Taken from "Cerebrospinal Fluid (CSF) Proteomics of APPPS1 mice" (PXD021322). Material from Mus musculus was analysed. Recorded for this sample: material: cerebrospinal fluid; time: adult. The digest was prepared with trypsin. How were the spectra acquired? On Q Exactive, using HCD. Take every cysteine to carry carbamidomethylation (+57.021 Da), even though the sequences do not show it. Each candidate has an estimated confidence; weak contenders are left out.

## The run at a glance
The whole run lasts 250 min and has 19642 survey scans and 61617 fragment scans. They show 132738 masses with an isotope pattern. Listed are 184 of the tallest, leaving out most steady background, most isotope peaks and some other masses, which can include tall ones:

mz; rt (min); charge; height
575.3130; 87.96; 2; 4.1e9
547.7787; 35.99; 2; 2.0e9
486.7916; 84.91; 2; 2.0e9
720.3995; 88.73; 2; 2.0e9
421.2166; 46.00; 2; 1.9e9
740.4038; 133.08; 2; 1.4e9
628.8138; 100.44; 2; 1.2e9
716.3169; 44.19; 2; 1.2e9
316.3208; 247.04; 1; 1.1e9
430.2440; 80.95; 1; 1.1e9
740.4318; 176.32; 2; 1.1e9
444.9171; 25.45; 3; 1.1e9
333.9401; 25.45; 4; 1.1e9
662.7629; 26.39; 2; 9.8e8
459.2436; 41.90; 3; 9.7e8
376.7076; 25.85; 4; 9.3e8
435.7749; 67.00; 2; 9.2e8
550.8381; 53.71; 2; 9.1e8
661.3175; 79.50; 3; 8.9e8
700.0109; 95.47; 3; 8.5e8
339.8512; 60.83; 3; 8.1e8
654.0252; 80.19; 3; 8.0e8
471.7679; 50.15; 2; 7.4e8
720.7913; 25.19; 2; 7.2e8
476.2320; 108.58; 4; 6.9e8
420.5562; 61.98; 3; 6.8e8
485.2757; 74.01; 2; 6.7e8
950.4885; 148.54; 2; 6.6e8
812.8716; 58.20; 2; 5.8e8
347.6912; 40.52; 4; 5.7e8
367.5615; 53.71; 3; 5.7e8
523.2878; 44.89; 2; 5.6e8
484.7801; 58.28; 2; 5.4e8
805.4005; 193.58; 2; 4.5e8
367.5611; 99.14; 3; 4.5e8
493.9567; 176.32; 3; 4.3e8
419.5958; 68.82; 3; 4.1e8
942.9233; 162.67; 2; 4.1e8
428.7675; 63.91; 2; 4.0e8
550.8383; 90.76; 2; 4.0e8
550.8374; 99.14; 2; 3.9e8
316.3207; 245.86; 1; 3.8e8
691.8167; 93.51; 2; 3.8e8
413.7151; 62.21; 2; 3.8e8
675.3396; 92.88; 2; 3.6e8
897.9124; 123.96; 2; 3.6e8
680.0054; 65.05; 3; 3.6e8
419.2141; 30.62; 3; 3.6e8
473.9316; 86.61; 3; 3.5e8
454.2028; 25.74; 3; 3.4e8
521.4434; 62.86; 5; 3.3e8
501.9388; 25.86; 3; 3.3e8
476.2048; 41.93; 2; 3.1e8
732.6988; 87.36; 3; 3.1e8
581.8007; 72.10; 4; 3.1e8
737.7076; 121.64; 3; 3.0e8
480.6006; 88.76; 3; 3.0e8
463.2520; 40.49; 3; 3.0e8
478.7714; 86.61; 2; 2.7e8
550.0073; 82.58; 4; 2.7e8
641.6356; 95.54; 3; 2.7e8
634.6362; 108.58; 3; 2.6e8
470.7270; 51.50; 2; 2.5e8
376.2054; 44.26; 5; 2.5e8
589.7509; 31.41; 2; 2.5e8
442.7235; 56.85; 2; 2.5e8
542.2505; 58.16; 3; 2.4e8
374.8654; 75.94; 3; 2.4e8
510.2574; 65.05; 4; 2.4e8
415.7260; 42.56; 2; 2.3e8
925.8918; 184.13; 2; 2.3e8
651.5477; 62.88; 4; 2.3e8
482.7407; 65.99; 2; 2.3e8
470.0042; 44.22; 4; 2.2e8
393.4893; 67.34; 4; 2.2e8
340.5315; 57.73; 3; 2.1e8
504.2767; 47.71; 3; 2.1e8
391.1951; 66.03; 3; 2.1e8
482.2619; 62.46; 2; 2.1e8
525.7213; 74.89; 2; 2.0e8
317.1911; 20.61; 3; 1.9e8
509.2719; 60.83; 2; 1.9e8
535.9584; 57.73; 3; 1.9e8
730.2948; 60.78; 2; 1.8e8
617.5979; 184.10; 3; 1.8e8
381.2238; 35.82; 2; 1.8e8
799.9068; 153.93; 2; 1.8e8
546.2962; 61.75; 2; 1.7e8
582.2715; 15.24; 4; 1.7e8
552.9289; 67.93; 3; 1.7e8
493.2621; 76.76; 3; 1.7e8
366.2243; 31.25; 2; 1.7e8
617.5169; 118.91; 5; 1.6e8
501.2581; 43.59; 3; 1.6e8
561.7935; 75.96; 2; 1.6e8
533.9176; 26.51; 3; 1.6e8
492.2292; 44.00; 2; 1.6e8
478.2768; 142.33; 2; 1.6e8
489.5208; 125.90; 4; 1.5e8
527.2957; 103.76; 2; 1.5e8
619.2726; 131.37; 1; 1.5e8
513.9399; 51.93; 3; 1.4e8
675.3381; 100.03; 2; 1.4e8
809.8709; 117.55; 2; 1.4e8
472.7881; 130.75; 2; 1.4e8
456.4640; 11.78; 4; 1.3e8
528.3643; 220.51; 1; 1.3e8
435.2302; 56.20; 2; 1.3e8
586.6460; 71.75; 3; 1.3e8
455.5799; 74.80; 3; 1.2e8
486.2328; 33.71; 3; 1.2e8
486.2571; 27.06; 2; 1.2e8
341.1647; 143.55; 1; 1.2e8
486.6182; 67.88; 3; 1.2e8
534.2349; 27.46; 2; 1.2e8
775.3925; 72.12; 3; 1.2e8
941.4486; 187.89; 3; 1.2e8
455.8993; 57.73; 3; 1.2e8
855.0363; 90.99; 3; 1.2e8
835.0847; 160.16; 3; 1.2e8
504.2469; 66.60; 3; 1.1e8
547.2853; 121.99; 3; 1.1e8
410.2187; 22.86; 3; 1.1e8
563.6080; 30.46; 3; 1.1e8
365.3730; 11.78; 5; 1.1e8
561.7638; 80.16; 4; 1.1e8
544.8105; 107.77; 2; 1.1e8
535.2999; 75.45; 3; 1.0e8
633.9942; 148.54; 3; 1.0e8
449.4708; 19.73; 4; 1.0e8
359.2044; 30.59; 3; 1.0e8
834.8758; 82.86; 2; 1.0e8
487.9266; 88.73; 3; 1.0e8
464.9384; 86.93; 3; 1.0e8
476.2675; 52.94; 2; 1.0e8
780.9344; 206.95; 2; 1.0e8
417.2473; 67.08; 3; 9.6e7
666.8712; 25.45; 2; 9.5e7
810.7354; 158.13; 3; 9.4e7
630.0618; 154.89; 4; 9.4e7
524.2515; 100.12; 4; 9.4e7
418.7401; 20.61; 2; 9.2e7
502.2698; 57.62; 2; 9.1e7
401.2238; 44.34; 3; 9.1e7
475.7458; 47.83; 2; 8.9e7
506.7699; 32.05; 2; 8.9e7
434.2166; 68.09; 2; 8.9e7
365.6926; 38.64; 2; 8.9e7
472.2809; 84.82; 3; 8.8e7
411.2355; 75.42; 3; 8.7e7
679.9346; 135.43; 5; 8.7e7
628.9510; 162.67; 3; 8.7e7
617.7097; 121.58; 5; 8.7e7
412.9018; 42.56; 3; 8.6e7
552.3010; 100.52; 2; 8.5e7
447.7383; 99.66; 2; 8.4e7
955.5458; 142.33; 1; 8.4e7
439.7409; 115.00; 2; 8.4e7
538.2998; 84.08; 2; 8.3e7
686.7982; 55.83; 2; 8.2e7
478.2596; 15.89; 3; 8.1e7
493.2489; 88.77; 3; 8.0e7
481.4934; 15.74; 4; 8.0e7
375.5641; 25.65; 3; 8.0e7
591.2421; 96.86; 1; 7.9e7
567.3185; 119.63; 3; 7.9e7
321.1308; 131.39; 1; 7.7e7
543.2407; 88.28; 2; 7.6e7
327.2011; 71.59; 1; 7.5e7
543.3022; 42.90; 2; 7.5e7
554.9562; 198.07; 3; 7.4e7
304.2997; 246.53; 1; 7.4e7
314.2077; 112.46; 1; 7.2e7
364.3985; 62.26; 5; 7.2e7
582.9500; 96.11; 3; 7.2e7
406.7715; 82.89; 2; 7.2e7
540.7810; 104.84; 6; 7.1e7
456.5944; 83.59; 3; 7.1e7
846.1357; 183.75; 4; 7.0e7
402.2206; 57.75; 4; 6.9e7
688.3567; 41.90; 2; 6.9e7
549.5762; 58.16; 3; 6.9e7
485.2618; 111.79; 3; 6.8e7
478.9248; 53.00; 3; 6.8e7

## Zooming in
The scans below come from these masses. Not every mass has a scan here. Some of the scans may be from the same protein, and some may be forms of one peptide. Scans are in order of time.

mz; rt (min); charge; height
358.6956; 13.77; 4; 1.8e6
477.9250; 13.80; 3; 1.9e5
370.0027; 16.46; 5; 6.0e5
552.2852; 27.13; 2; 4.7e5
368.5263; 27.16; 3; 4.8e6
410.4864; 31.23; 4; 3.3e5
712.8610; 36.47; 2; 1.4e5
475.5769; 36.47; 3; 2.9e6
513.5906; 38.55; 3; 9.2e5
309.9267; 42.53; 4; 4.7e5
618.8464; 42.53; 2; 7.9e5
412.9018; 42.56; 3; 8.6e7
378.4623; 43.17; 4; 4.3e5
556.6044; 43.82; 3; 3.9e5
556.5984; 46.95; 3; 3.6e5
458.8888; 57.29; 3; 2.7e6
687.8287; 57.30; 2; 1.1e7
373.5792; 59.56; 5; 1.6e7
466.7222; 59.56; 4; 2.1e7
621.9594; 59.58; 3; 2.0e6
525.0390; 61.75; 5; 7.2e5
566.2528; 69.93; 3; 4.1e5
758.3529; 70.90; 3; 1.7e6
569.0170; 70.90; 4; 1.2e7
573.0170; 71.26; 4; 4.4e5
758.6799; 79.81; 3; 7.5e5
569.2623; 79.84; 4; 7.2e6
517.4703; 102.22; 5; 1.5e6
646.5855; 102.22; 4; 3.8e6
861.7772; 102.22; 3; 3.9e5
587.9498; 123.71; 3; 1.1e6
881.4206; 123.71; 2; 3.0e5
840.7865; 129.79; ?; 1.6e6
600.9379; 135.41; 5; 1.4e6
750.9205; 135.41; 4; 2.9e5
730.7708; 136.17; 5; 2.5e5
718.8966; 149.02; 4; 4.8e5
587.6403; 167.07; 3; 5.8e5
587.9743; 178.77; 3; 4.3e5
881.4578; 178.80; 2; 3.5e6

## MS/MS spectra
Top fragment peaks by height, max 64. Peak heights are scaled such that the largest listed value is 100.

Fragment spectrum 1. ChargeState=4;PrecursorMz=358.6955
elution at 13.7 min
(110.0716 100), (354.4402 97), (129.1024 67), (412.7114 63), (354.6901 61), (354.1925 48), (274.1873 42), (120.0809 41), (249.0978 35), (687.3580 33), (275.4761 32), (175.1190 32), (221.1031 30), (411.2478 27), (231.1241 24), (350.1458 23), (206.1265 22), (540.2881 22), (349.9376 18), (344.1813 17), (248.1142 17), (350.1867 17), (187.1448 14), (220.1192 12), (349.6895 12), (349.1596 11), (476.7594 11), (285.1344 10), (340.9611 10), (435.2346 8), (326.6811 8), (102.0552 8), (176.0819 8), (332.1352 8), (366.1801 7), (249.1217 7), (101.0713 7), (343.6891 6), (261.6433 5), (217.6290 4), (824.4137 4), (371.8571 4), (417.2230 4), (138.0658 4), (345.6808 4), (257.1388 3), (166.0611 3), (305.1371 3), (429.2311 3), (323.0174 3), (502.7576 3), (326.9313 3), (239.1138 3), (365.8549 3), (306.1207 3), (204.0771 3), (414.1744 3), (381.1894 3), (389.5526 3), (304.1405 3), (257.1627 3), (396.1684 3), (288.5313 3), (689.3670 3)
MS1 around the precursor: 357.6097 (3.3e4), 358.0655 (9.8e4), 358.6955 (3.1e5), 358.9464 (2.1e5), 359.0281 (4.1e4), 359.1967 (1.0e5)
Potential peptides:
1. QHTLKHFEHVR: firm, 99%
Peak assignments: 101.07 a1 | 102.06 imm(E) | 110.07 imm(H) | 120.08 imm(F) | 175.12 y1 | 206.13 y3(2+) | 221.10 HT-18 internal | 239.11 HT internal | 248.11 b2-18 | 249.10 b2-17 | 257.14 HF-28 internal | 257.16 y2-17 | 261.64 y4-18(2+) | 274.19 y2 | 275.48 y6(3+) | 285.13 HF internal | 326.68 y10(4+) | 326.93 y10(4+)+i | 344.18 y5(2+) | 349.16 b3-18 | 350.15 b3-17 | 354.19 p-18(4+) | 354.44 p-17(4+) | 354.69 p-17(4+)+i | 366.18 EHV internal | 389.55 y9(3+) | 396.17 HFE-18 internal | 411.25 y3 | 412.71 y6(2+) | 414.17 HFE internal | 435.23 y10(3+) | 476.76 y7(2+) | 540.29 y4 | 687.36 y5 | 824.41 y6

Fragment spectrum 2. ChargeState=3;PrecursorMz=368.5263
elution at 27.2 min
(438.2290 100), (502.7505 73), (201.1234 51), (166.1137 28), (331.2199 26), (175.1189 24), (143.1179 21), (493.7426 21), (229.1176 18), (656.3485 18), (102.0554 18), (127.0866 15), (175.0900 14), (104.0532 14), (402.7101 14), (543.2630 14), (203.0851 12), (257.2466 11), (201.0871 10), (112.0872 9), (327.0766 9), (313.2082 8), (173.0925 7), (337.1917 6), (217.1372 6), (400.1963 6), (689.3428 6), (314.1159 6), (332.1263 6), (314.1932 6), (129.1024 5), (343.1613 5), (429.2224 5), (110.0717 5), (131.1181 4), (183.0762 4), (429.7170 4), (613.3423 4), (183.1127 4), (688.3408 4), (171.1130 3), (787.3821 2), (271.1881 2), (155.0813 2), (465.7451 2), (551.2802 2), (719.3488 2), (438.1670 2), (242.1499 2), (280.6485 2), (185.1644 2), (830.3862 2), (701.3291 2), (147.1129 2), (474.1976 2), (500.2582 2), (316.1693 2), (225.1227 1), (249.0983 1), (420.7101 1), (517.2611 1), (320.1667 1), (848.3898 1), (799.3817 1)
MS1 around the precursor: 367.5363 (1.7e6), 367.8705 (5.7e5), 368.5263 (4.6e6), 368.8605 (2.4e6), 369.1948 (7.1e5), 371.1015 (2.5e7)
Potential peptides:
1. VEAMLNDRR: firm, 99%
Peak assignments: 102.06 imm(E) | 104.05 imm(M) | 112.09 imm(R-17) | 166.11 y2(2+) | 173.09 EA-28 internal | 175.09 AM-28 internal | 175.12 y1 | 183.08 EA-18 internal | 201.09 EA internal | 201.12 a2 | 203.09 AM internal | 229.12 b2 | 280.65 y4(2+) | 313.21 y2-18 | 314.12 EAM-18 internal | 314.19 y2-17 | 316.17 AML internal | 331.22 y2 | 332.13 EAM internal | 337.19 y5(2+) | 343.16 LND internal | 402.71 y6(2+) | 429.22 y3-17 | 429.72 y7-17(2+) | 438.23 y7(2+) | 493.74 y8-18(2+) | 502.75 y8(2+) | 543.26 y4-17 | 656.35 y5-17 | 787.38 y6-17

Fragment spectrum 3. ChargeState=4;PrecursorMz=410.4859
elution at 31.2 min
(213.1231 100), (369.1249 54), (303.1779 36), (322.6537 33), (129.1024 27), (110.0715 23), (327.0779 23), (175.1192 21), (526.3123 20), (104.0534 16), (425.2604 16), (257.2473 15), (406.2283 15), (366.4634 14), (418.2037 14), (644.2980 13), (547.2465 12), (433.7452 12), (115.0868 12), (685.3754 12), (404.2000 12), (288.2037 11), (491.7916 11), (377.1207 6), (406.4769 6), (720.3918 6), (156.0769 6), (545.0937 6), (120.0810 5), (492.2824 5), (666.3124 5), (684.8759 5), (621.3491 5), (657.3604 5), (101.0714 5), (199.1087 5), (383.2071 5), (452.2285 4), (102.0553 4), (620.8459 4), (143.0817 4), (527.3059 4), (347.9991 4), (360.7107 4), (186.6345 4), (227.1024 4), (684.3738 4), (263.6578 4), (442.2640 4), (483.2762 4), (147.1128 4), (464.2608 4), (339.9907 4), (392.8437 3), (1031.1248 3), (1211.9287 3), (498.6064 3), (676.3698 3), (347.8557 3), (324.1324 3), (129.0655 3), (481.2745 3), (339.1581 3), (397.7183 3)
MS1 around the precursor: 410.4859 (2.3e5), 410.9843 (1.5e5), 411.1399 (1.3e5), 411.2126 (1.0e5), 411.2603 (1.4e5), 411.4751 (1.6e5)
Potential peptides:
1. KAAQIRSQVMTHLR: firm, 99%
Peak assignments: 101.07 imm(Q) | 104.05 imm(M) | 110.07 imm(H) | 175.12 y1 | 263.66 y4(2+) | 288.20 y2 | 406.23 p-17(4+) | 406.48 p-17(4+)+i | 425.26 y3 | 433.75 b8-17(2+) | 442.26 b8(2+) | 483.28 b9-17(2+) | 491.79 b9(2+) | 526.31 y4 | 620.85 y10(2+) | 621.35 y10(2+)+i | 657.36 y5 | 676.37 b12(2+) | 684.88 y11(2+) | 720.39 y12(2+)

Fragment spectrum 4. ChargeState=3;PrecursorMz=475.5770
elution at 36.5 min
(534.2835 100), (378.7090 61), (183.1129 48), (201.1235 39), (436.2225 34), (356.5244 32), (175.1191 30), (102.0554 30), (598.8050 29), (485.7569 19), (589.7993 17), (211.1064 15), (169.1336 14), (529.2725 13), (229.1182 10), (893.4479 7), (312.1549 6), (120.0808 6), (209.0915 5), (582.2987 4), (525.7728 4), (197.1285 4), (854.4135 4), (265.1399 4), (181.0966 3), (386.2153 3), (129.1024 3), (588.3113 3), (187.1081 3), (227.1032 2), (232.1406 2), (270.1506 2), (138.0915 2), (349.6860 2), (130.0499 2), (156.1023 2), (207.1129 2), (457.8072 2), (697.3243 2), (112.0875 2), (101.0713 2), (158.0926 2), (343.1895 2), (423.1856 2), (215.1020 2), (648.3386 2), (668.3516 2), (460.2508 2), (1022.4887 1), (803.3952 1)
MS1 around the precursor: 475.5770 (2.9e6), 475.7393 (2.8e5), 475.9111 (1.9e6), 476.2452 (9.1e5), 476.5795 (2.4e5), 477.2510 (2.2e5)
Potential peptides:
1. EVEPVDARPAADR: firm, 99%
Peak assignments: 102.06 a1 | 112.09 imm(R-17) | 158.09 y1-17 | 169.13 PV-28 internal | 175.12 y1 | 181.10 y3(2+) | 187.11 VD-28 internal | 197.13 PV internal | 201.12 a2 | 209.09 EP-18 internal | 211.11 b2-18 | 215.10 VD internal | 227.10 EP internal | 229.12 b2 | 265.14 y5(2+) | 312.15 PVD internal | 343.19 y6(2+) | 356.52 y10(3+) | 378.71 y7(2+) | 436.22 y8(2+) | 485.76 y9(2+) | 525.77 y10-17(2+) | 529.27 y5 | 534.28 y10(2+) | 589.80 y11-18(2+) | 598.81 y11(2+) | 648.34 y12(2+) | 668.35 y6-17 | 854.41 y8-17

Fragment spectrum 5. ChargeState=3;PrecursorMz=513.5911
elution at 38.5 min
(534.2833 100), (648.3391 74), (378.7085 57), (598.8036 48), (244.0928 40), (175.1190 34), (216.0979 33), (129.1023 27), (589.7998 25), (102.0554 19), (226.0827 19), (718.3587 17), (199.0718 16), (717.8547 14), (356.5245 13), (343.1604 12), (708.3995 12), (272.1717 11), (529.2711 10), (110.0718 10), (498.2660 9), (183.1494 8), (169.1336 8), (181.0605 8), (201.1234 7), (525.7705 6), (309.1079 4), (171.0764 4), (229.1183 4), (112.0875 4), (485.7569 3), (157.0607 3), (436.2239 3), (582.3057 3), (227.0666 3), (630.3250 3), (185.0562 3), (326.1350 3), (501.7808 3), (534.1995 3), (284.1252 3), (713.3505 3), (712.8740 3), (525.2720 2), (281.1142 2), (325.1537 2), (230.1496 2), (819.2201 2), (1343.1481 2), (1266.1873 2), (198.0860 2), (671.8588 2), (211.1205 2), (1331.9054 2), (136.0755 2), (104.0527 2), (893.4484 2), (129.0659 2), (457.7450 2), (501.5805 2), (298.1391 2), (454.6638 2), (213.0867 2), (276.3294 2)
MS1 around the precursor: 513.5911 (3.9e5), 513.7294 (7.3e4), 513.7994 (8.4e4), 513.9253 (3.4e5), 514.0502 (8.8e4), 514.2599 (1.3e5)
Relative to scan 4, this peptide measures about 114.04 Da heavier. Shared peaks include that scan's y1, y5, y7(2+), y8(2+), y9(2+), y10(2+), y11(2+) and y12(2+). Shifted by that mass: that scan's b2 to 343.16 (b3 here).
Potential peptides:
1. NEVEPVDARPAADR: firm, 99%
Peak assignments: 102.06 imm(E) | 112.09 imm(R-17) | 175.12 y1 | 201.12 EV-28 internal | 216.10 a2 | 226.08 b2-18 | 227.07 b2-17 | 229.12 EV internal | 244.09 b2 | 325.15 b3-18 | 326.14 b3-17 | 343.16 b3 | 378.71 y7(2+) | 436.22 y8(2+) | 485.76 y9(2+) | 525.27 y10-18(2+) | 525.77 y10-17(2+) | 529.27 y5 | 534.28 y10(2+) | 589.80 b11(2+) | 598.80 y11(2+) | 648.34 y12(2+)

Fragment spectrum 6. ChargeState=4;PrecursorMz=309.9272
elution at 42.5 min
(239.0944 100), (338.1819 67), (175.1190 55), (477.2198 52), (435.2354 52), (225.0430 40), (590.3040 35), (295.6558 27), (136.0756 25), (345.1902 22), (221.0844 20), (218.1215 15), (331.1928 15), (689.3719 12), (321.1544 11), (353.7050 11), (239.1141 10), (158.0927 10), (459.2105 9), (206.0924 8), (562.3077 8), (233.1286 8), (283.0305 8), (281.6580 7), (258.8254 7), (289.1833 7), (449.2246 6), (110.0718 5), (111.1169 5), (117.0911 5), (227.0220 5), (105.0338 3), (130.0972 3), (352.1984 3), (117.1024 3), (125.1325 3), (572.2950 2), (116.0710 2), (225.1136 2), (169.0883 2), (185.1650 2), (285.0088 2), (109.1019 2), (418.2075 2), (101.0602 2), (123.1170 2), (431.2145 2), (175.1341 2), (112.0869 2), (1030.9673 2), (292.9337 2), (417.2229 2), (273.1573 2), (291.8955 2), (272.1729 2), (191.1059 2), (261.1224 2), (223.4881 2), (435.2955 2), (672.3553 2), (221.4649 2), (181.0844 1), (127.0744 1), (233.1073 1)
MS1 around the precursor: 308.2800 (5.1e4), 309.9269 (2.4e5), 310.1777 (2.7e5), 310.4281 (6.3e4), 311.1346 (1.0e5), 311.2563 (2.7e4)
Potential peptides:
1. THTHIVIPYR: firm, 99%
Peak assignments: 110.07 imm(H) | 112.09 imm(R-17) | 136.08 imm(Y) | 158.09 y1-17 | 175.12 y1 | 218.12 y3(2+) | 233.13 PY-28 internal | 239.11 b2 | 261.12 PY internal | 295.66 b5(2+) | 321.15 y2-17 | 338.18 y2 | 345.19 b6(2+) | 352.20 THI internal | 417.22 y3-18 | 418.21 y3-17 | 435.24 y3 | 449.22 a4 | 459.21 b4-18 | 477.22 b4 | 562.31 a5 | 572.30 b5-18 | 590.30 b5 | 689.37 b6

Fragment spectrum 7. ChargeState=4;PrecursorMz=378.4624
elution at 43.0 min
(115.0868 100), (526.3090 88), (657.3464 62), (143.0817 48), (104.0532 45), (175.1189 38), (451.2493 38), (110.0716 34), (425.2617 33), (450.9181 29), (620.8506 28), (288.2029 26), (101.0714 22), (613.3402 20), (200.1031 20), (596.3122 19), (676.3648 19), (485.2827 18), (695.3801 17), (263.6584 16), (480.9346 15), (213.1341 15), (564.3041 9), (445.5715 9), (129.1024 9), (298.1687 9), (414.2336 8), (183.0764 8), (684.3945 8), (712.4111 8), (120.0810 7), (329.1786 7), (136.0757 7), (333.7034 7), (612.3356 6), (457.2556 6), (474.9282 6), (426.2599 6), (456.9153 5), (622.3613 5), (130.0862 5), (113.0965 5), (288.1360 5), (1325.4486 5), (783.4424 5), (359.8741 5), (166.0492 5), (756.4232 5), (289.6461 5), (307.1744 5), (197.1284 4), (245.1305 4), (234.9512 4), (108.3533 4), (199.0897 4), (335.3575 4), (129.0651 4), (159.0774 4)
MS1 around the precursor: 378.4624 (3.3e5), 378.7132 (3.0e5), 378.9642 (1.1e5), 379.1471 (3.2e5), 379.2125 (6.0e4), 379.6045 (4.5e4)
Relative to scan 3, this peptide measures about 128.09 Da lighter. Recurring here: scan 3's y1, y2, y3, y4, y4(2+), y5 and y10(2+).
Potential peptides:
1. AAQIRSQVMTHLR: firm, 99%
Peak assignments: 101.07 imm(Q) | 104.05 imm(M) | 110.07 imm(H) | 115.09 a2 | 143.08 b2 | 175.12 y1 | 200.10 AQ internal | 213.13 y3(2+) | 263.66 y4(2+) | 288.20 y2 | 329.18 y5(2+) | 414.23 y10(3+) | 425.26 y3 | 485.28 QIRS internal | 526.31 y4 | 564.30 y9(2+) | 612.34 y10-17(2+) | 620.85 y10(2+) | 657.35 y5 | 676.36 y11-17(2+) | 756.42 y6

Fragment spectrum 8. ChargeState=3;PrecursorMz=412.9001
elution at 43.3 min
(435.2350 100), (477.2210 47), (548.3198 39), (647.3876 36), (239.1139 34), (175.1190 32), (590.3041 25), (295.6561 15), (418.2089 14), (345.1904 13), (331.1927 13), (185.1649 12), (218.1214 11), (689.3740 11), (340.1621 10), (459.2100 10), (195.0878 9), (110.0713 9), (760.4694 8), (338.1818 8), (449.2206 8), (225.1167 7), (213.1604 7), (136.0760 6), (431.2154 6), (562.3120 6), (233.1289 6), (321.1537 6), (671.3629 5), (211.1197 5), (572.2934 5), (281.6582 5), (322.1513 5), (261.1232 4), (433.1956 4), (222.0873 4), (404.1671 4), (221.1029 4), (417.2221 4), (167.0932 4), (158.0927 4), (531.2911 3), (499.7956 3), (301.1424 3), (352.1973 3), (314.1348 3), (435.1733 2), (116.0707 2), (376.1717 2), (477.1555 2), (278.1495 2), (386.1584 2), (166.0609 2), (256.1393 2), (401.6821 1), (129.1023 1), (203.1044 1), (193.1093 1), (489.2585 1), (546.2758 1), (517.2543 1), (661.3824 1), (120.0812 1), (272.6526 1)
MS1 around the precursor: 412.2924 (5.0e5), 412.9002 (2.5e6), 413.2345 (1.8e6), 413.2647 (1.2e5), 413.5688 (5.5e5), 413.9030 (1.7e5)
Same neutral mass as scan 6, at another charge. Shared peaks include that scan's b5, b5(2+), b6, b6(2+), y1, y2, y3 and y3(2+).
Potential peptides:
1. THTHIVIPYR: firm, 99%
Peak assignments: 110.07 imm(H) | 136.08 imm(Y) | 158.09 y1-17 | 175.12 y1 | 185.16 IV-28 internal | 211.12 a2 | 213.16 IV internal | 218.12 y3(2+) | 221.10 b2-18 | 233.13 PY-28 internal | 239.11 b2 | 261.12 PY internal | 295.66 b5(2+) | 321.15 y2-17 | 322.15 b3-18 | 338.18 y2 | 340.16 b3 | 345.19 b6(2+) | 352.20 THI internal | 376.17 HTH internal | 417.22 y3-18 | 418.21 y3-17 | 435.24 y3 | 459.21 b4-18 | 477.22 b4 | 489.26 HTHI internal | 499.80 y8(2+) | 531.29 y4-17 | 548.32 y4 | 562.31 a5 | 572.29 b5-18 | 590.30 b5 | 647.39 y5 | 661.38 a6 | 671.36 b6-18 | 689.37 b6 | 760.47 y6

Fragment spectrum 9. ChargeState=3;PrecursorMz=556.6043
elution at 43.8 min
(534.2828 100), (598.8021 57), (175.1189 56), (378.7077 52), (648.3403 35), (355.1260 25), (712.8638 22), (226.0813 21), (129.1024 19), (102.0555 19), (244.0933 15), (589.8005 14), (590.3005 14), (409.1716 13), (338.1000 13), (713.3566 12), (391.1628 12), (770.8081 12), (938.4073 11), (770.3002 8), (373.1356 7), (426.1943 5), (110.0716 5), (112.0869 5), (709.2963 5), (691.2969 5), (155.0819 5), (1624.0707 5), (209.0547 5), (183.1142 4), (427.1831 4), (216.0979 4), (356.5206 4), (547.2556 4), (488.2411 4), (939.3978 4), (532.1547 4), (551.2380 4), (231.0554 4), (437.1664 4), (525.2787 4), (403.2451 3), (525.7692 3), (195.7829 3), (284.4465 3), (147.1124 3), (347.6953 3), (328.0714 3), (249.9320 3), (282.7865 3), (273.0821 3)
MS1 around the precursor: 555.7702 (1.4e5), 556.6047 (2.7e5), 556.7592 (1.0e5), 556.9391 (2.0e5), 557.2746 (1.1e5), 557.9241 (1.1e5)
Against scan 5, this peptide measures about 129.04 Da heavier. The peaks in common include scan 5's y1, y7(2+), y10(2+), y11(2+) and y12(2+). Shifted by that mass: scan 5's b2 to 373.14 (b3 here).
Potential peptides:
1. ENEVEPVDARPAADR: good, 90%
Peak assignments: 102.06 a1 | 112.09 imm(R-17) | 175.12 y1 | 216.10 a2 | 226.08 b2-18 | 244.09 b2 | 355.13 b3-18 | 373.14 b3 | 378.71 y7(2+) | 525.28 y10-18(2+) | 525.77 y10-17(2+) | 534.28 y10(2+) | 589.80 y11-18(2+) | 590.30 y11-18(2+)+i | 598.80 y11(2+) | 648.34 y12(2+) | 712.86 y13(2+)

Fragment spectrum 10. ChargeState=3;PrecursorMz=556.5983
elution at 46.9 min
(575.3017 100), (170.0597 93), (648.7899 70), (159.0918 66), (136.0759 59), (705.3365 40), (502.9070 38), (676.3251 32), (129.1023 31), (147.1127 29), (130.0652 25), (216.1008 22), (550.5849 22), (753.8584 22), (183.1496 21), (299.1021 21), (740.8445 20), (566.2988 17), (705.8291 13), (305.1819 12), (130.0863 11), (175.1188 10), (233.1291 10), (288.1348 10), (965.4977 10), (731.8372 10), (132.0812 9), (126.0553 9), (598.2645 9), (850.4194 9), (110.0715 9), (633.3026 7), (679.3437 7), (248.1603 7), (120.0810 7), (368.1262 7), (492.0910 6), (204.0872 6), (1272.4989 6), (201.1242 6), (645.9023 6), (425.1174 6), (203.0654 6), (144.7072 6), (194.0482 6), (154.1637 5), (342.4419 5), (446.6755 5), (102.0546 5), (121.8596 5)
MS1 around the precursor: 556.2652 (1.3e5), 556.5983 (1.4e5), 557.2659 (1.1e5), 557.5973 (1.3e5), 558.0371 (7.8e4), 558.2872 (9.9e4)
Potential peptides:
1. WESDPSGTKTCIGTK as its M+1 isotope: firm, 99%
Peak assignments: 102.05 imm(E) | 129.10 y1-18 | 130.09 y1-17 | 147.11 y1 | 159.09 imm(W) | 201.12 y4-17(2+) | 248.16 y2 | 288.13 a2 | 305.18 y3 | 550.58 p-17(3+) | 566.30 y11-18(2+) | 575.30 y11(2+) | 676.33 y13(2+) | 679.34 y6 | 731.84 y14-18(2+) | 740.84 y14(2+) | 965.50 y9

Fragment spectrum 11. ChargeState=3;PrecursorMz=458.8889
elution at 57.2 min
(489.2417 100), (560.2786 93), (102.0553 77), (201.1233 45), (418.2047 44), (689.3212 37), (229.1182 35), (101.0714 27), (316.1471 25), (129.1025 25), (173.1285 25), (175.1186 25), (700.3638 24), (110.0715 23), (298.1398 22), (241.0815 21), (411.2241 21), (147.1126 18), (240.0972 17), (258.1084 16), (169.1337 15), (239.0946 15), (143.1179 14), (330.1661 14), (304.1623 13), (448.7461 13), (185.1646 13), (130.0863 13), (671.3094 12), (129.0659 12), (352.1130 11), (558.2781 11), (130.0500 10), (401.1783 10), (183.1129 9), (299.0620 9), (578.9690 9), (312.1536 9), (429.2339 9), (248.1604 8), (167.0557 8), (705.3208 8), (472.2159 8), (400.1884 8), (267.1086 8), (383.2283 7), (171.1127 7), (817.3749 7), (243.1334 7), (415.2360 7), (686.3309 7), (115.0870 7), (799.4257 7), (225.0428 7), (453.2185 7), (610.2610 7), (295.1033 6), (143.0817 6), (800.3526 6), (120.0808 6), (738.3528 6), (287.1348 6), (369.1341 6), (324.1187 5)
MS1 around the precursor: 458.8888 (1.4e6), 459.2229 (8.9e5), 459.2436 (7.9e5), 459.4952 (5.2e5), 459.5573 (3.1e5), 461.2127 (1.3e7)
Potential peptides:
1. VESLEQEAANER: firm, 99%
Peak assignments: 101.07 imm(Q) | 102.06 imm(E) | 115.09 AA-28 internal | 143.08 AA internal | 175.12 y1 | 201.12 a2 | 229.12 b2 | 240.10 EQ-18 internal | 243.13 LE internal | 258.11 EQ internal | 287.13 y2-17 | 298.14 b3-18 | 304.16 y2 | 312.15 ESL-18 internal | 316.15 b3 | 330.17 ESL internal | 401.18 y3-17 | 411.22 b4-18 | 418.20 y3 | 429.23 b4 | 472.22 y4-17 | 489.24 y4 | 558.28 b5 | 560.28 y5 | 671.31 y6-18 | 686.33 b6 | 689.32 y6 | 800.35 y7-17 | 817.37 y7

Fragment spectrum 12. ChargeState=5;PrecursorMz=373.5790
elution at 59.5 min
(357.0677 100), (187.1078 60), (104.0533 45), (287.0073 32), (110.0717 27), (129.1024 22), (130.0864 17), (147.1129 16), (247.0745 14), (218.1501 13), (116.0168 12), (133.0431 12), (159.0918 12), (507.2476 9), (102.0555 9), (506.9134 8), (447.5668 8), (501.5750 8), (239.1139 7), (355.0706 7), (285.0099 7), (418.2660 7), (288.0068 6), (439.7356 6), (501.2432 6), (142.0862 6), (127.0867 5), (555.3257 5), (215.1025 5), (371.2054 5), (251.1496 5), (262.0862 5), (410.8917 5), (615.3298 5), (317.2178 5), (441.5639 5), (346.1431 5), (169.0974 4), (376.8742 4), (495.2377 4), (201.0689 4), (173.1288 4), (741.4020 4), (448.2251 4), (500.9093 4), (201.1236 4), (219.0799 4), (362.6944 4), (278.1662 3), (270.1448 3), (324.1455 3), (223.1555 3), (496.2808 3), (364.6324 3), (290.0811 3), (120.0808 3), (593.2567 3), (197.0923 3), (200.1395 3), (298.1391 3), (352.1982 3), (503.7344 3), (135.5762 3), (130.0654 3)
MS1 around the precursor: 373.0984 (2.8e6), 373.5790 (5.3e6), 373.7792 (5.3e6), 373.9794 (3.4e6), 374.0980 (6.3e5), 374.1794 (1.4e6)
Potential peptides:
1. MDVCETHLHWHTVAK: firm, 99%
Peak assignments: 102.06 imm(E) | 104.05 imm(M) | 110.07 imm(H) | 129.10 y1-18 | 130.09 y1-17 | 133.04 imm(C(cam)) | 147.11 y1 | 159.09 imm(W) | 200.14 y2-18 | 201.12 y2-17 | 218.15 y2 | 219.08 a2 | 247.07 b2 | 278.17 y5(2+) | 317.22 y3 | 346.14 b3 | 352.20 THL internal | 362.69 y6-17(2+) | 371.21 y6(2+) | 376.87 y9(3+) | 418.27 y4 | 439.74 y7(2+) | 496.28 y8(2+) | 506.91 y12(3+) | 507.25 y12(3+)+i | 555.33 y5 | 615.33 y10(2+) | 741.40 y6

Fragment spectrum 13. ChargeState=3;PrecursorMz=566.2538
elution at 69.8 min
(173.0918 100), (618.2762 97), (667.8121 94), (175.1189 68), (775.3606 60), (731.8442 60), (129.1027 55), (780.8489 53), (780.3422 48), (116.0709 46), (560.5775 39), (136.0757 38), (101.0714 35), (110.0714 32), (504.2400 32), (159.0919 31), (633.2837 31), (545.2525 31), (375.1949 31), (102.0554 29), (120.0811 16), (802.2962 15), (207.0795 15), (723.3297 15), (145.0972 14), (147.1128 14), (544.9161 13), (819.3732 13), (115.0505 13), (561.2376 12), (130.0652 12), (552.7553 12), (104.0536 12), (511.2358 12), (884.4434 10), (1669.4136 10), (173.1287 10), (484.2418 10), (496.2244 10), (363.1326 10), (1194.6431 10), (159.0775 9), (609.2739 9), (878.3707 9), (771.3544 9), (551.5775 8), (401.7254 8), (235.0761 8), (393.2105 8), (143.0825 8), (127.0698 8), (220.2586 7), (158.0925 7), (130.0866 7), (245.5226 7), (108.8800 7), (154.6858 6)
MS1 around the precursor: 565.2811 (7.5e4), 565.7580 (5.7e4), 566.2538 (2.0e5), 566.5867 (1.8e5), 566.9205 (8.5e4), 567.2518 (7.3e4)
Potential peptides:
1. M[+15.9949]SQVMREWEEAER: firm, 99%
Peak assignments: 101.07 imm(Q) | 102.06 imm(E) | 104.05 imm(M) | 158.09 y1-17 | 159.09 imm(W) | 175.12 y1 | 207.08 a2 | 235.08 b2 | 363.13 b3 | 375.19 y3 | 504.24 y4 | 544.92 p-64(3+) | 552.76 y8(2+) | 560.58 p-17(3+) | 609.27 y9-18(2+) | 618.28 y9(2+) | 633.28 y5 | 667.81 y10(2+) | 723.33 y11-17(2+) | 731.84 y11(2+) | 775.36 y12(2+) | 819.37 y6 | 878.37 b7

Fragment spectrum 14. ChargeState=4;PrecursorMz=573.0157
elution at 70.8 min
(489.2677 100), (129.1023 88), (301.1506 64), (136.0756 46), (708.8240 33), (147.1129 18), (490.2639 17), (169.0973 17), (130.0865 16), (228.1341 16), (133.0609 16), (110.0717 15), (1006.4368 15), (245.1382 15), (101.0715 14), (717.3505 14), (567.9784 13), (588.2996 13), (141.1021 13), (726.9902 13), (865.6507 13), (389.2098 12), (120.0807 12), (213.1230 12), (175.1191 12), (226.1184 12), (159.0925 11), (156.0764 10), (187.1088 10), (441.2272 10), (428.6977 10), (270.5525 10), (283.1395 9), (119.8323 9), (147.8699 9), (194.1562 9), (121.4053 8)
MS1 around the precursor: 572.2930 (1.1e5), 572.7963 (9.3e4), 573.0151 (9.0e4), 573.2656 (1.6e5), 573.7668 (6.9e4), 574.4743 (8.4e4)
Potential peptides:
1. LNMHM[+15.9949]NVQNGKWESDPSGTK: tentative, 50%
2. LNM[+15.9949]HMNVQNGKWESDPSGTK: tentative, 40%
These differ only in where the modification sits.
Peak assignments under the best match: 101.07 imm(Q) | 110.07 imm(H) | 129.10 y1-18 | 130.09 y1-17 | 147.11 y1 | 159.09 imm(W) | 228.13 b2 | 245.14 y5(2+) | 428.70 b7(2+) | 489.27 y5 | 708.82 y13-17(2+) | 717.35 y13(2+) | 1006.44 y9

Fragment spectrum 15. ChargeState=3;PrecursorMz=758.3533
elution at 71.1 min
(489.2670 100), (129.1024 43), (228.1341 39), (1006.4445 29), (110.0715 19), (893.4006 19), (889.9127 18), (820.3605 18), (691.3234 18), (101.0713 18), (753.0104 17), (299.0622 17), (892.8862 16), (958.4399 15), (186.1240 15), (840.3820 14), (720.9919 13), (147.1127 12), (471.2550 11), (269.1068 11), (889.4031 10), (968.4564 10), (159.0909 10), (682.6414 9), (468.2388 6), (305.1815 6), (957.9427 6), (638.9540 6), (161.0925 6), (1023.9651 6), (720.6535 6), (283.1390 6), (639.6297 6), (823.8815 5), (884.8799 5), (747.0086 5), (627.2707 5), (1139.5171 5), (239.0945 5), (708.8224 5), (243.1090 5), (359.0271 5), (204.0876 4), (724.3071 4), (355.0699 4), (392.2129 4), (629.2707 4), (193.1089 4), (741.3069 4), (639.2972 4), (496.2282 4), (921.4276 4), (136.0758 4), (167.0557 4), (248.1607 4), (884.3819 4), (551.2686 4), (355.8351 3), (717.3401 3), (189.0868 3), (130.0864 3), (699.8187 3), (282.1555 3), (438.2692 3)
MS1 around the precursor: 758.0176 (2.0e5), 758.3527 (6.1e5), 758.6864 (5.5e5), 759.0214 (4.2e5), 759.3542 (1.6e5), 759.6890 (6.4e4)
Potential peptides:
1. LNMHMNVQNGKWESDPSGTK: firm, 99%
Peak assignments: 101.07 imm(Q) | 110.07 imm(H) | 129.10 y1-18 | 130.09 y1-17 | 147.11 y1 | 159.09 imm(W) | 186.12 GK internal | 228.13 b2 | 243.11 QN internal | 248.16 y2 | 269.11 MH internal | 305.18 y3 | 392.21 y4 | 468.24 a4 | 471.26 y5-18 | 489.27 y5 | 496.23 b4 | 627.27 b5 | 682.64 y18(3+) | 691.32 y7 | 708.82 y13-17(2+) | 717.34 y13(2+) | 720.65 y19(3+) | 720.99 y19(3+)+i | 741.31 b6 | 820.36 y8 | 823.88 y15(2+) | 840.38 b7 | 884.38 b15-17(2+) | 884.88 b15-17(2+)+i | 889.40 y16(2+) | 889.91 y16(2+)+i | 892.89 b15(2+) | 957.94 y17(2+) | 968.46 b8 | 1006.44 y9 | 1139.52 b10

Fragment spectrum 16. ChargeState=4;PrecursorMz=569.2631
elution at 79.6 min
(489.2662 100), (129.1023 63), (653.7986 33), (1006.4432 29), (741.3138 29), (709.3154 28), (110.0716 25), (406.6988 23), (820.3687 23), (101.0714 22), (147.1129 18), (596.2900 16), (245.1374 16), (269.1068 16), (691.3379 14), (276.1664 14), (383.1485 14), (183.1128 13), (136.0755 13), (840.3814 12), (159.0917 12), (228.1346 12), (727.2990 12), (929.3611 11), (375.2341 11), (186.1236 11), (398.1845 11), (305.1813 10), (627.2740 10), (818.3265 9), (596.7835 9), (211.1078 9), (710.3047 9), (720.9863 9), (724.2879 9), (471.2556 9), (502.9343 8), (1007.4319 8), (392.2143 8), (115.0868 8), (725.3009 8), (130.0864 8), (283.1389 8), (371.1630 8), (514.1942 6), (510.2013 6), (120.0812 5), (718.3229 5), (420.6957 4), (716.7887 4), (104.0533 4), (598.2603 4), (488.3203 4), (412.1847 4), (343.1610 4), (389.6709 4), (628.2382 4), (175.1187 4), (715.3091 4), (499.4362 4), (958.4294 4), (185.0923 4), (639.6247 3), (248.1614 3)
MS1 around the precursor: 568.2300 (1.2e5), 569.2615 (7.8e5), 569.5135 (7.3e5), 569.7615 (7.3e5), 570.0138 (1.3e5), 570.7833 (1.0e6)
Compared with scan 15, the neutral mass is about 0.99 Da heavier. The peaks in common include scan 15's b7, y1, y2, y3, y4, y5, y8 and y9. Shifted by that mass, divided by the ion's charge: scan 15's y17(2+) to 958.43, y19(3+) to 720.99.
Potential peptides:
1. LNMHMNVQN[+0.9840]GKWESDPSGTK: good, 95%
Peak assignments: 101.07 imm(Q) | 104.05 imm(M) | 110.07 imm(H) | 129.10 y1-18 | 130.09 y1-17 | 147.11 y1 | 159.09 imm(W) | 185.09 PS internal | 186.12 GK internal | 211.11 b2-17 | 228.13 b2 | 245.14 y5(2+) | 248.16 y2 | 269.11 MH internal | 305.18 y3 | 343.16 VQN[+0.9840] internal | 371.16 b6(2+) | 383.15 NMH internal | 392.21 y4 | 412.18 b7-17(2+) | 420.70 b7(2+) | 471.26 y5-18 | 489.27 y5 | 514.19 NMHM internal | 596.29 y11(2+) | 627.27 b5 | 653.80 y12(2+) | 709.32 y13-17(2+) | 720.99 y19(3+) | 724.29 b6-17 | 741.31 b6 | 820.37 y8 | 840.38 b7 | 958.43 y17(2+) | 1006.44 y9

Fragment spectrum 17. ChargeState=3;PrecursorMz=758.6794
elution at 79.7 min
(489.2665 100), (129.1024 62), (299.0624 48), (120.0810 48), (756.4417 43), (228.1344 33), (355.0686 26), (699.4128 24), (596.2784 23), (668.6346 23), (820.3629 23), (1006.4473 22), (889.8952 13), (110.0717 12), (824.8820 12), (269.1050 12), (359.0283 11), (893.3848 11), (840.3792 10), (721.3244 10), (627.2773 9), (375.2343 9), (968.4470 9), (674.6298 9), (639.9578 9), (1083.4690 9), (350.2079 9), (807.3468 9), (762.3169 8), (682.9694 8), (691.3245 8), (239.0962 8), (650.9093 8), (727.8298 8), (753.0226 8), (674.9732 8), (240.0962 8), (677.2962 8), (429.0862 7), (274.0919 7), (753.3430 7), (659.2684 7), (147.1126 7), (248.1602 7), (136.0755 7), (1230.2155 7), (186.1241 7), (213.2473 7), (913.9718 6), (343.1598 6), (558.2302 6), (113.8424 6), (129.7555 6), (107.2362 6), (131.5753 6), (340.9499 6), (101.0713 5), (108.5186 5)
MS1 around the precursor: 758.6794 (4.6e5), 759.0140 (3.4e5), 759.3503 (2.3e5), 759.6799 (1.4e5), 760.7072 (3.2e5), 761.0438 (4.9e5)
The same neutral mass as scan 16, in a different charge state and at about the same time. Shared peaks include that scan's b5, b7, y1, y2, y5, y8, y9 and y11(2+).
Potential peptides:
1. LNMHMNVQN[+0.9840]GKWESDPSGTK: firm, 98%
Peak assignments: 101.07 imm(Q) | 110.07 imm(H) | 129.10 y1-18 | 147.11 y1 | 228.13 b2 | 248.16 y2 | 343.16 VQN[+0.9840] internal | 489.27 y5 | 596.28 y11(2+) | 627.28 b5 | 682.97 y18(3+) | 691.32 y7 | 727.83 b12(2+) | 820.36 y8 | 840.38 b7 | 889.90 y16(2+) | 893.38 b15(2+) | 968.45 b8 | 1006.45 y9 | 1083.47 b9

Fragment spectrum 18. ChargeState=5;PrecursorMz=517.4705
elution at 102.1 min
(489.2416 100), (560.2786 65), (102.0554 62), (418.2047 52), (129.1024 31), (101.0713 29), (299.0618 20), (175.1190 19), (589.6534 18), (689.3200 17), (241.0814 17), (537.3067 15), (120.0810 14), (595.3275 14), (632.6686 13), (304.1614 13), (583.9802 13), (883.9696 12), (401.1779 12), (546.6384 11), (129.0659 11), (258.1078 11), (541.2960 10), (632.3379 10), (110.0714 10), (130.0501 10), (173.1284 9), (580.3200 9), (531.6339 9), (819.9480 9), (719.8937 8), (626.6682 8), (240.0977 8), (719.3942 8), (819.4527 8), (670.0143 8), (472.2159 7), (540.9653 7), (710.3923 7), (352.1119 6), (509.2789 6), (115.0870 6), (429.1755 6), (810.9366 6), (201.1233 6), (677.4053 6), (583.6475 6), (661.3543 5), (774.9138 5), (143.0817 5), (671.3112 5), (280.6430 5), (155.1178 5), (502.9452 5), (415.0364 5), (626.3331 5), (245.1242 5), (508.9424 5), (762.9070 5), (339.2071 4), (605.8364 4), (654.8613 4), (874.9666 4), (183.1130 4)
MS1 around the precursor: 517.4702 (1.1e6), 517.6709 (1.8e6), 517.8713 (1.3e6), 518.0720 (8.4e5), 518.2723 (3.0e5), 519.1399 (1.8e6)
Compared with scan 11, the neutral mass is about 1208.67 Da heavier. Shared peaks include scan 11's y1, y2, y3, y4, y5 and y6.
Potential peptides:
1. KAVIQHFQEKVESLEQEAANER: firm, 99%
Peak assignments: 101.07 imm(Q) | 102.06 imm(E) | 110.07 imm(H) | 115.09 AA-28 internal | 120.08 imm(F) | 143.08 AA internal | 173.13 SL-28 internal | 175.12 y1 | 183.11 b2-17 | 201.12 SL internal | 240.10 QE-18 internal | 245.12 y4(2+) | 258.11 QE internal | 280.64 y5(2+) | 304.16 y2 | 339.21 b6(2+) | 401.18 y3-17 | 418.20 y3 | 472.22 y4-17 | 489.24 y4 | 508.94 b13(3+) | 509.28 b13(3+)+i | 541.30 b9(2+) | 546.64 b14(3+) | 560.28 y5 | 589.65 b15(3+) | 632.34 b16(3+) | 632.67 b16(3+)+i | 671.31 y6-18 | 677.41 b6 | 689.32 y6 | 710.39 b12-18(2+) | 719.39 b12(2+) | 719.89 b12(2+)+i | 762.91 b13(2+) | 810.94 b14-17(2+) | 819.45 b14(2+) | 819.95 b14(2+)+i | 874.97 b15-18(2+) | 883.97 b15(2+)

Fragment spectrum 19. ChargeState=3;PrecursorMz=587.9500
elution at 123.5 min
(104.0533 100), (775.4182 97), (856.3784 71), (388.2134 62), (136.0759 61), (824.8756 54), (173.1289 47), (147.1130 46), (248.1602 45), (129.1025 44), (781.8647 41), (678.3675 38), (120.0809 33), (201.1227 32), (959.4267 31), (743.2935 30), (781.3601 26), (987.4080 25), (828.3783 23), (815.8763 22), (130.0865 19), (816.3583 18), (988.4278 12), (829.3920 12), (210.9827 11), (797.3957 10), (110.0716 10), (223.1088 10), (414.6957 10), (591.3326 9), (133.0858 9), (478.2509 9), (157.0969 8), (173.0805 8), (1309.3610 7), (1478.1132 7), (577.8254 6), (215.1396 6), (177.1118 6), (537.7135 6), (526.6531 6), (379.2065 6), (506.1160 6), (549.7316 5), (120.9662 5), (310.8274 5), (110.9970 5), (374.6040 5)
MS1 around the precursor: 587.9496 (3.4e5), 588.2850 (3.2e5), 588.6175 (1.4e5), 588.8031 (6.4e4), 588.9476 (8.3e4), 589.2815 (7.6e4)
Potential peptides:
1. ISYGNDALMPSLTETK with a sodium ion in place of a proton (+21.982 Da); the site is not settled: good, 90%
Peak assignments: 104.05 imm(M) | 129.10 y1-18 | 130.09 y1-17 | 136.08 imm(Y) | 147.11 y1 | 173.13 a2 | 201.12 b2 | 215.14 LT internal | 248.16 y2 | 379.21 y7-18(2+) | 388.21 y7(2+) | 478.25 y4 | 591.33 y5 | 678.37 y6 | 743.29 b7 | 775.42 y7 | 781.36 y14(2+) | 781.86 y14(2+)+i | 815.88 y15-18(2+) | 816.36 y15-17(2+) | 824.88 y15(2+) | 828.38 a8 | 856.38 b8 | 959.43 a9 | 987.41 b9

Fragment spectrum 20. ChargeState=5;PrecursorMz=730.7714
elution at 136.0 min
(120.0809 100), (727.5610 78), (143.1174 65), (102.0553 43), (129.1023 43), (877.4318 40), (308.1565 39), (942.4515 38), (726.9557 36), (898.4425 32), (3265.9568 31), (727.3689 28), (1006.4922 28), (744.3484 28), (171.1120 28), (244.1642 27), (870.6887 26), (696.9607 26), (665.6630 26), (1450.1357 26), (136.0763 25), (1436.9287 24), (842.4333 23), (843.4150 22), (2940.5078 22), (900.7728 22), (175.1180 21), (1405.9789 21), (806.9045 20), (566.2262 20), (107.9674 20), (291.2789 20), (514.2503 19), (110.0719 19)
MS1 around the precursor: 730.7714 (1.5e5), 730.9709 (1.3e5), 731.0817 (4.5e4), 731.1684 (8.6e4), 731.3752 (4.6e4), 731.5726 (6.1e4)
Potential peptides:
1. AVIQHFQEKVESLEQEAANERQQLVETHMAR as its M+1 isotope: tentative, 60%
2. AVIQHFQEKVESLEQEAAN[+0.9840]ERQQLVETHMAR: speculative, 15%
3. AVIQHFQEKVESLEQEAANERQ[+0.9840]QLVETHMAR: speculative, 5%
Either deamidation, or the instrument picked a heavier isotope.
Peak assignments under the best match: 102.06 imm(E) | 110.07 imm(H) | 120.08 imm(F) | 143.12 a2 | 171.11 b2 | 175.12 y1 | 308.16 y5(2+) | 514.25 y4 | 726.96 p-18(5+) | 744.35 y6 | 843.42 y7 | 877.43 y15(2+) | 898.44 b23(3+) | 942.45 y24(3+)

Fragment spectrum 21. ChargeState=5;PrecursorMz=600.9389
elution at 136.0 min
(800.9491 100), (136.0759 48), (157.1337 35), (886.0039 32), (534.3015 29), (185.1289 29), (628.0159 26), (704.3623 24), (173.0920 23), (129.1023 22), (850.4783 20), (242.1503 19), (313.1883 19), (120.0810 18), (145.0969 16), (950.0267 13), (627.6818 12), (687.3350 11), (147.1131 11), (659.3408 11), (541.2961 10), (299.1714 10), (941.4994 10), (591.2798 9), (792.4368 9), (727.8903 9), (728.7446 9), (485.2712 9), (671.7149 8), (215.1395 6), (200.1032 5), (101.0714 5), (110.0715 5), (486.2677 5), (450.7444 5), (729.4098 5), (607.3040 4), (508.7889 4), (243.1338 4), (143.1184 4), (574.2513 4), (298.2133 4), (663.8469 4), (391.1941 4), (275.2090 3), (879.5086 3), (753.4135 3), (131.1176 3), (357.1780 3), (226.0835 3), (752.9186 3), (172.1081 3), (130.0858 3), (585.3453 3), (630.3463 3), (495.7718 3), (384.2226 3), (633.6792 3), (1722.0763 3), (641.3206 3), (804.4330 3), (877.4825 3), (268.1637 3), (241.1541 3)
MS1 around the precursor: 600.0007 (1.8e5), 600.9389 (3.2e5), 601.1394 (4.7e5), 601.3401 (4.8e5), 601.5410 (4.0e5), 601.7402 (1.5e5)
Potential peptides:
1. LALENYITALQAVPPRPHHVFNMLKK: firm, 99%
Peak assignments: 101.07 imm(Q) | 110.07 imm(H) | 120.08 imm(F) | 129.10 y1-18 | 130.09 y1-17 | 136.08 imm(Y) | 145.10 TA-28 internal | 147.11 y1 | 157.13 a2 | 172.11 QA-28 internal | 173.09 TA internal | 185.13 b2 | 200.10 QA internal | 215.14 IT internal | 242.15 LQ internal | 243.13 LE internal | 268.16 AVP internal | 275.21 y2 | 298.21 b3 | 299.17 QAV internal | 313.19 ALQ internal | 357.18 LEN internal | 384.22 ALQA internal | 508.79 y8(2+) | 534.30 y13(3+) | 541.30 b5 | 633.68 y16(3+) | 687.34 b6-17 | 704.36 b6 | 728.74 y19(3+) | 792.44 y13-17(2+) | 800.95 y13(2+) | 850.48 y14(2+) | 877.48 y15-17(2+) | 879.51 y7 | 886.00 y15(2+) | 950.03 y16(2+)

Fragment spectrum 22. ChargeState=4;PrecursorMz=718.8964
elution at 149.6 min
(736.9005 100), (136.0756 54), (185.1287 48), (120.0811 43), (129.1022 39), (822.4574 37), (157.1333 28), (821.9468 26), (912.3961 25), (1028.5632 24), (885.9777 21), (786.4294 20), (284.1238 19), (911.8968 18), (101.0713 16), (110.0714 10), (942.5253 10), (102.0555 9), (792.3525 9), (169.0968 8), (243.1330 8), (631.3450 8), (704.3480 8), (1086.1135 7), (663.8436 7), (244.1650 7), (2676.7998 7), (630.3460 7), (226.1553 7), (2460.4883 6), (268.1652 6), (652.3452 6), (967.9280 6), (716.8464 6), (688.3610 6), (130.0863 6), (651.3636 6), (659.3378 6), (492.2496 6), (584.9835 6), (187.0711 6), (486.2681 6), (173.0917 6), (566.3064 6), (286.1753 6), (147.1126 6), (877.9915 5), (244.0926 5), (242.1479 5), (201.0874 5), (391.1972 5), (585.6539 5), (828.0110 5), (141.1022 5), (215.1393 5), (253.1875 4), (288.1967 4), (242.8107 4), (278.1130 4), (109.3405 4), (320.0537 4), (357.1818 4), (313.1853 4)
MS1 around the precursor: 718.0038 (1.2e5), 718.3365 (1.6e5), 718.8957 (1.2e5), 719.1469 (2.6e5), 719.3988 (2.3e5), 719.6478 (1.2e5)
Compared with scan 21, the neutral mass is about 128.10 Da lighter. Shared peaks include scan 21's b2, b6 and y1. Moved by the same mass, divided by the ion's charge: that scan's y13(2+) to 736.90 (y12(2+) here), y14(2+) to 786.43 (y13(2+) here), y15(2+) to 821.95 (y14(2+) here), y16(2+) to 885.98 (y15(2+) here).
Potential peptides:
1. LALENYITALQAVPPRPHHVFNMLK: good, 90%
Peak assignments: 101.07 imm(Q) | 102.06 imm(E) | 110.07 imm(H) | 120.08 imm(F) | 129.10 y1-18 | 130.09 y1-17 | 136.08 imm(Y) | 147.11 y1 | 157.13 a2 | 173.09 TA internal | 185.13 b2 | 215.14 IT internal | 242.15 LQ internal | 243.13 LE internal | 244.09 EN internal | 268.17 AVP internal | 278.11 NY internal | 286.18 ITA internal | 313.19 ALQ internal | 391.20 NYI internal | 631.35 y10-17(2+) | 652.35 y5 | 688.36 y11(2+) | 704.35 b6 | 736.90 y12(2+) | 786.43 y13(2+) | 821.95 y14(2+) | 885.98 y15(2+) | 942.53 y16(2+) | 1028.56 y18(2+)

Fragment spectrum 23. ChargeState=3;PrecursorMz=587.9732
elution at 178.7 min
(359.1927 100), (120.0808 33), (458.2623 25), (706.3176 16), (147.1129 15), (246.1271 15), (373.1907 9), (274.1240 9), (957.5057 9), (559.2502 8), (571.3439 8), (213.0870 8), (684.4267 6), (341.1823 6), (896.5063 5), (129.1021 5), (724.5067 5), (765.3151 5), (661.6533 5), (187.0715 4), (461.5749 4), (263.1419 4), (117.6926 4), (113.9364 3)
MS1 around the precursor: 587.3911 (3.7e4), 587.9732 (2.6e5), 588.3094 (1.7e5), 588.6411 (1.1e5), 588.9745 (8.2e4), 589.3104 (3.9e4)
Potential peptides:
1. CLVGEFVSDALLVPDK: firm, 99%
Peak assignments: 120.08 imm(F) | 129.10 y1-18 | 147.11 y1 | 187.07 GE internal | 213.09 PD internal | 246.13 a2 | 274.12 b2 | 341.18 y3-18 | 359.19 y3 | 373.19 b3 | 458.26 y4 | 559.25 b5 | 571.34 y5 | 684.43 y6 | 706.32 b6

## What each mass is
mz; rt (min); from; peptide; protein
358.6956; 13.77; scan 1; QHTLKHFEHVR; App
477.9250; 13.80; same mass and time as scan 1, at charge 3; QHTLKHFEHVR; App
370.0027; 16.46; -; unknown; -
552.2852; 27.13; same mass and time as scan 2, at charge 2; VEAMLNDRR; App (or a close relative)
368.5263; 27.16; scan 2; VEAMLNDRR; App (or a close relative)
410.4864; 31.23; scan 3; KAAQIRSQVMTHLR; App
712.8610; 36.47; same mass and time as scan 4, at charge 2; EVEPVDARPAADR; App
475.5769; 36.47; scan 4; EVEPVDARPAADR; App
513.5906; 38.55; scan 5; NEVEPVDARPAADR; App
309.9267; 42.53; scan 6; THTHIVIPYR; App
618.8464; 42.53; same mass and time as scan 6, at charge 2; THTHIVIPYR; App
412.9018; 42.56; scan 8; THTHIVIPYR; App
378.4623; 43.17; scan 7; AAQIRSQVMTHLR; App
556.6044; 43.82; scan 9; ENEVEPVDARPAADR; App
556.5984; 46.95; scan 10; WESDPSGTKTCIGTK as its M+1 isotope; App
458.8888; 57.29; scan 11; VESLEQEAANER; App
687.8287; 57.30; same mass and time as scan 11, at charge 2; VESLEQEAANER; App
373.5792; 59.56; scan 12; MDVCETHLHWHTVAK; App
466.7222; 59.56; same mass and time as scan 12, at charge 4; MDVCETHLHWHTVAK; App
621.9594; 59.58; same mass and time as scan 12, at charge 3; MDVCETHLHWHTVAK; App
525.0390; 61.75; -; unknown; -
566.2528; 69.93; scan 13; M[+15.9949]SQVMREWEEAER; App
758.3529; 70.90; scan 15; LNMHMNVQNGKWESDPSGTK; App
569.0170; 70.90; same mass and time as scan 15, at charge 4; LNMHMNVQNGKWESDPSGTK; App
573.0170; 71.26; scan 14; LNMHM[+15.9949]NVQNGKWESDPSGTK (site uncertain); App
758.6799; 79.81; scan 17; LNMHMNVQN[+0.9840]GKWESDPSGTK; App
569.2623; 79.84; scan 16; LNMHMNVQN[+0.9840]GKWESDPSGTK; App
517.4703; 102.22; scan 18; KAVIQHFQEKVESLEQEAANER; App
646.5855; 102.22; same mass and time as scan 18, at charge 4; KAVIQHFQEKVESLEQEAANER; App
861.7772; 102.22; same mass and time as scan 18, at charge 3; KAVIQHFQEKVESLEQEAANER; App
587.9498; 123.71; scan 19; ISYGNDALMPSLTETK, carrying a sodium ion in place of a proton (+21.982 Da) at an undetermined site; App
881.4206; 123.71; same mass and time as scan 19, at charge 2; ISYGNDALMPSLTETK with a sodium ion in place of a proton (+21.982 Da); the site is not settled; App
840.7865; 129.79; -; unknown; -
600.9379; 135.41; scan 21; LALENYITALQAVPPRPHHVFNMLKK; App
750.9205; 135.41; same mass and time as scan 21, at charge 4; LALENYITALQAVPPRPHHVFNMLKK; App
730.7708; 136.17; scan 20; AVIQHFQEKVESLEQEAANERQQLVETHMAR as its M+1 isotope (uncertain); App, if the peptide is right
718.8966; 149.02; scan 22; LALENYITALQAVPPRPHHVFNMLK; App
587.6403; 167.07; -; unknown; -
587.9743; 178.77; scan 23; CLVGEFVSDALLVPDK; App
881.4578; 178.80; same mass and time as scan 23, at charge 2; CLVGEFVSDALLVPDK; App

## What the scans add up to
- Scans 1, 2, 3, 4, 5, 6, 7, 8, 9, 10, 11, 12, 13, 14, 15, 16, 17, 18, 19, 21, 22 and 23: 18 peptides of Amyloid-beta precursor protein (App, P12023). These scans cover residues 41-66, 107-132, 141-155, 406-418, 429-450, 461-469, 471-496, 506-516, 522-535, 586-601 and 634-648 of its 770 residues. 1 of the peptides could also come from a close relative. Scan 20 may belong here too.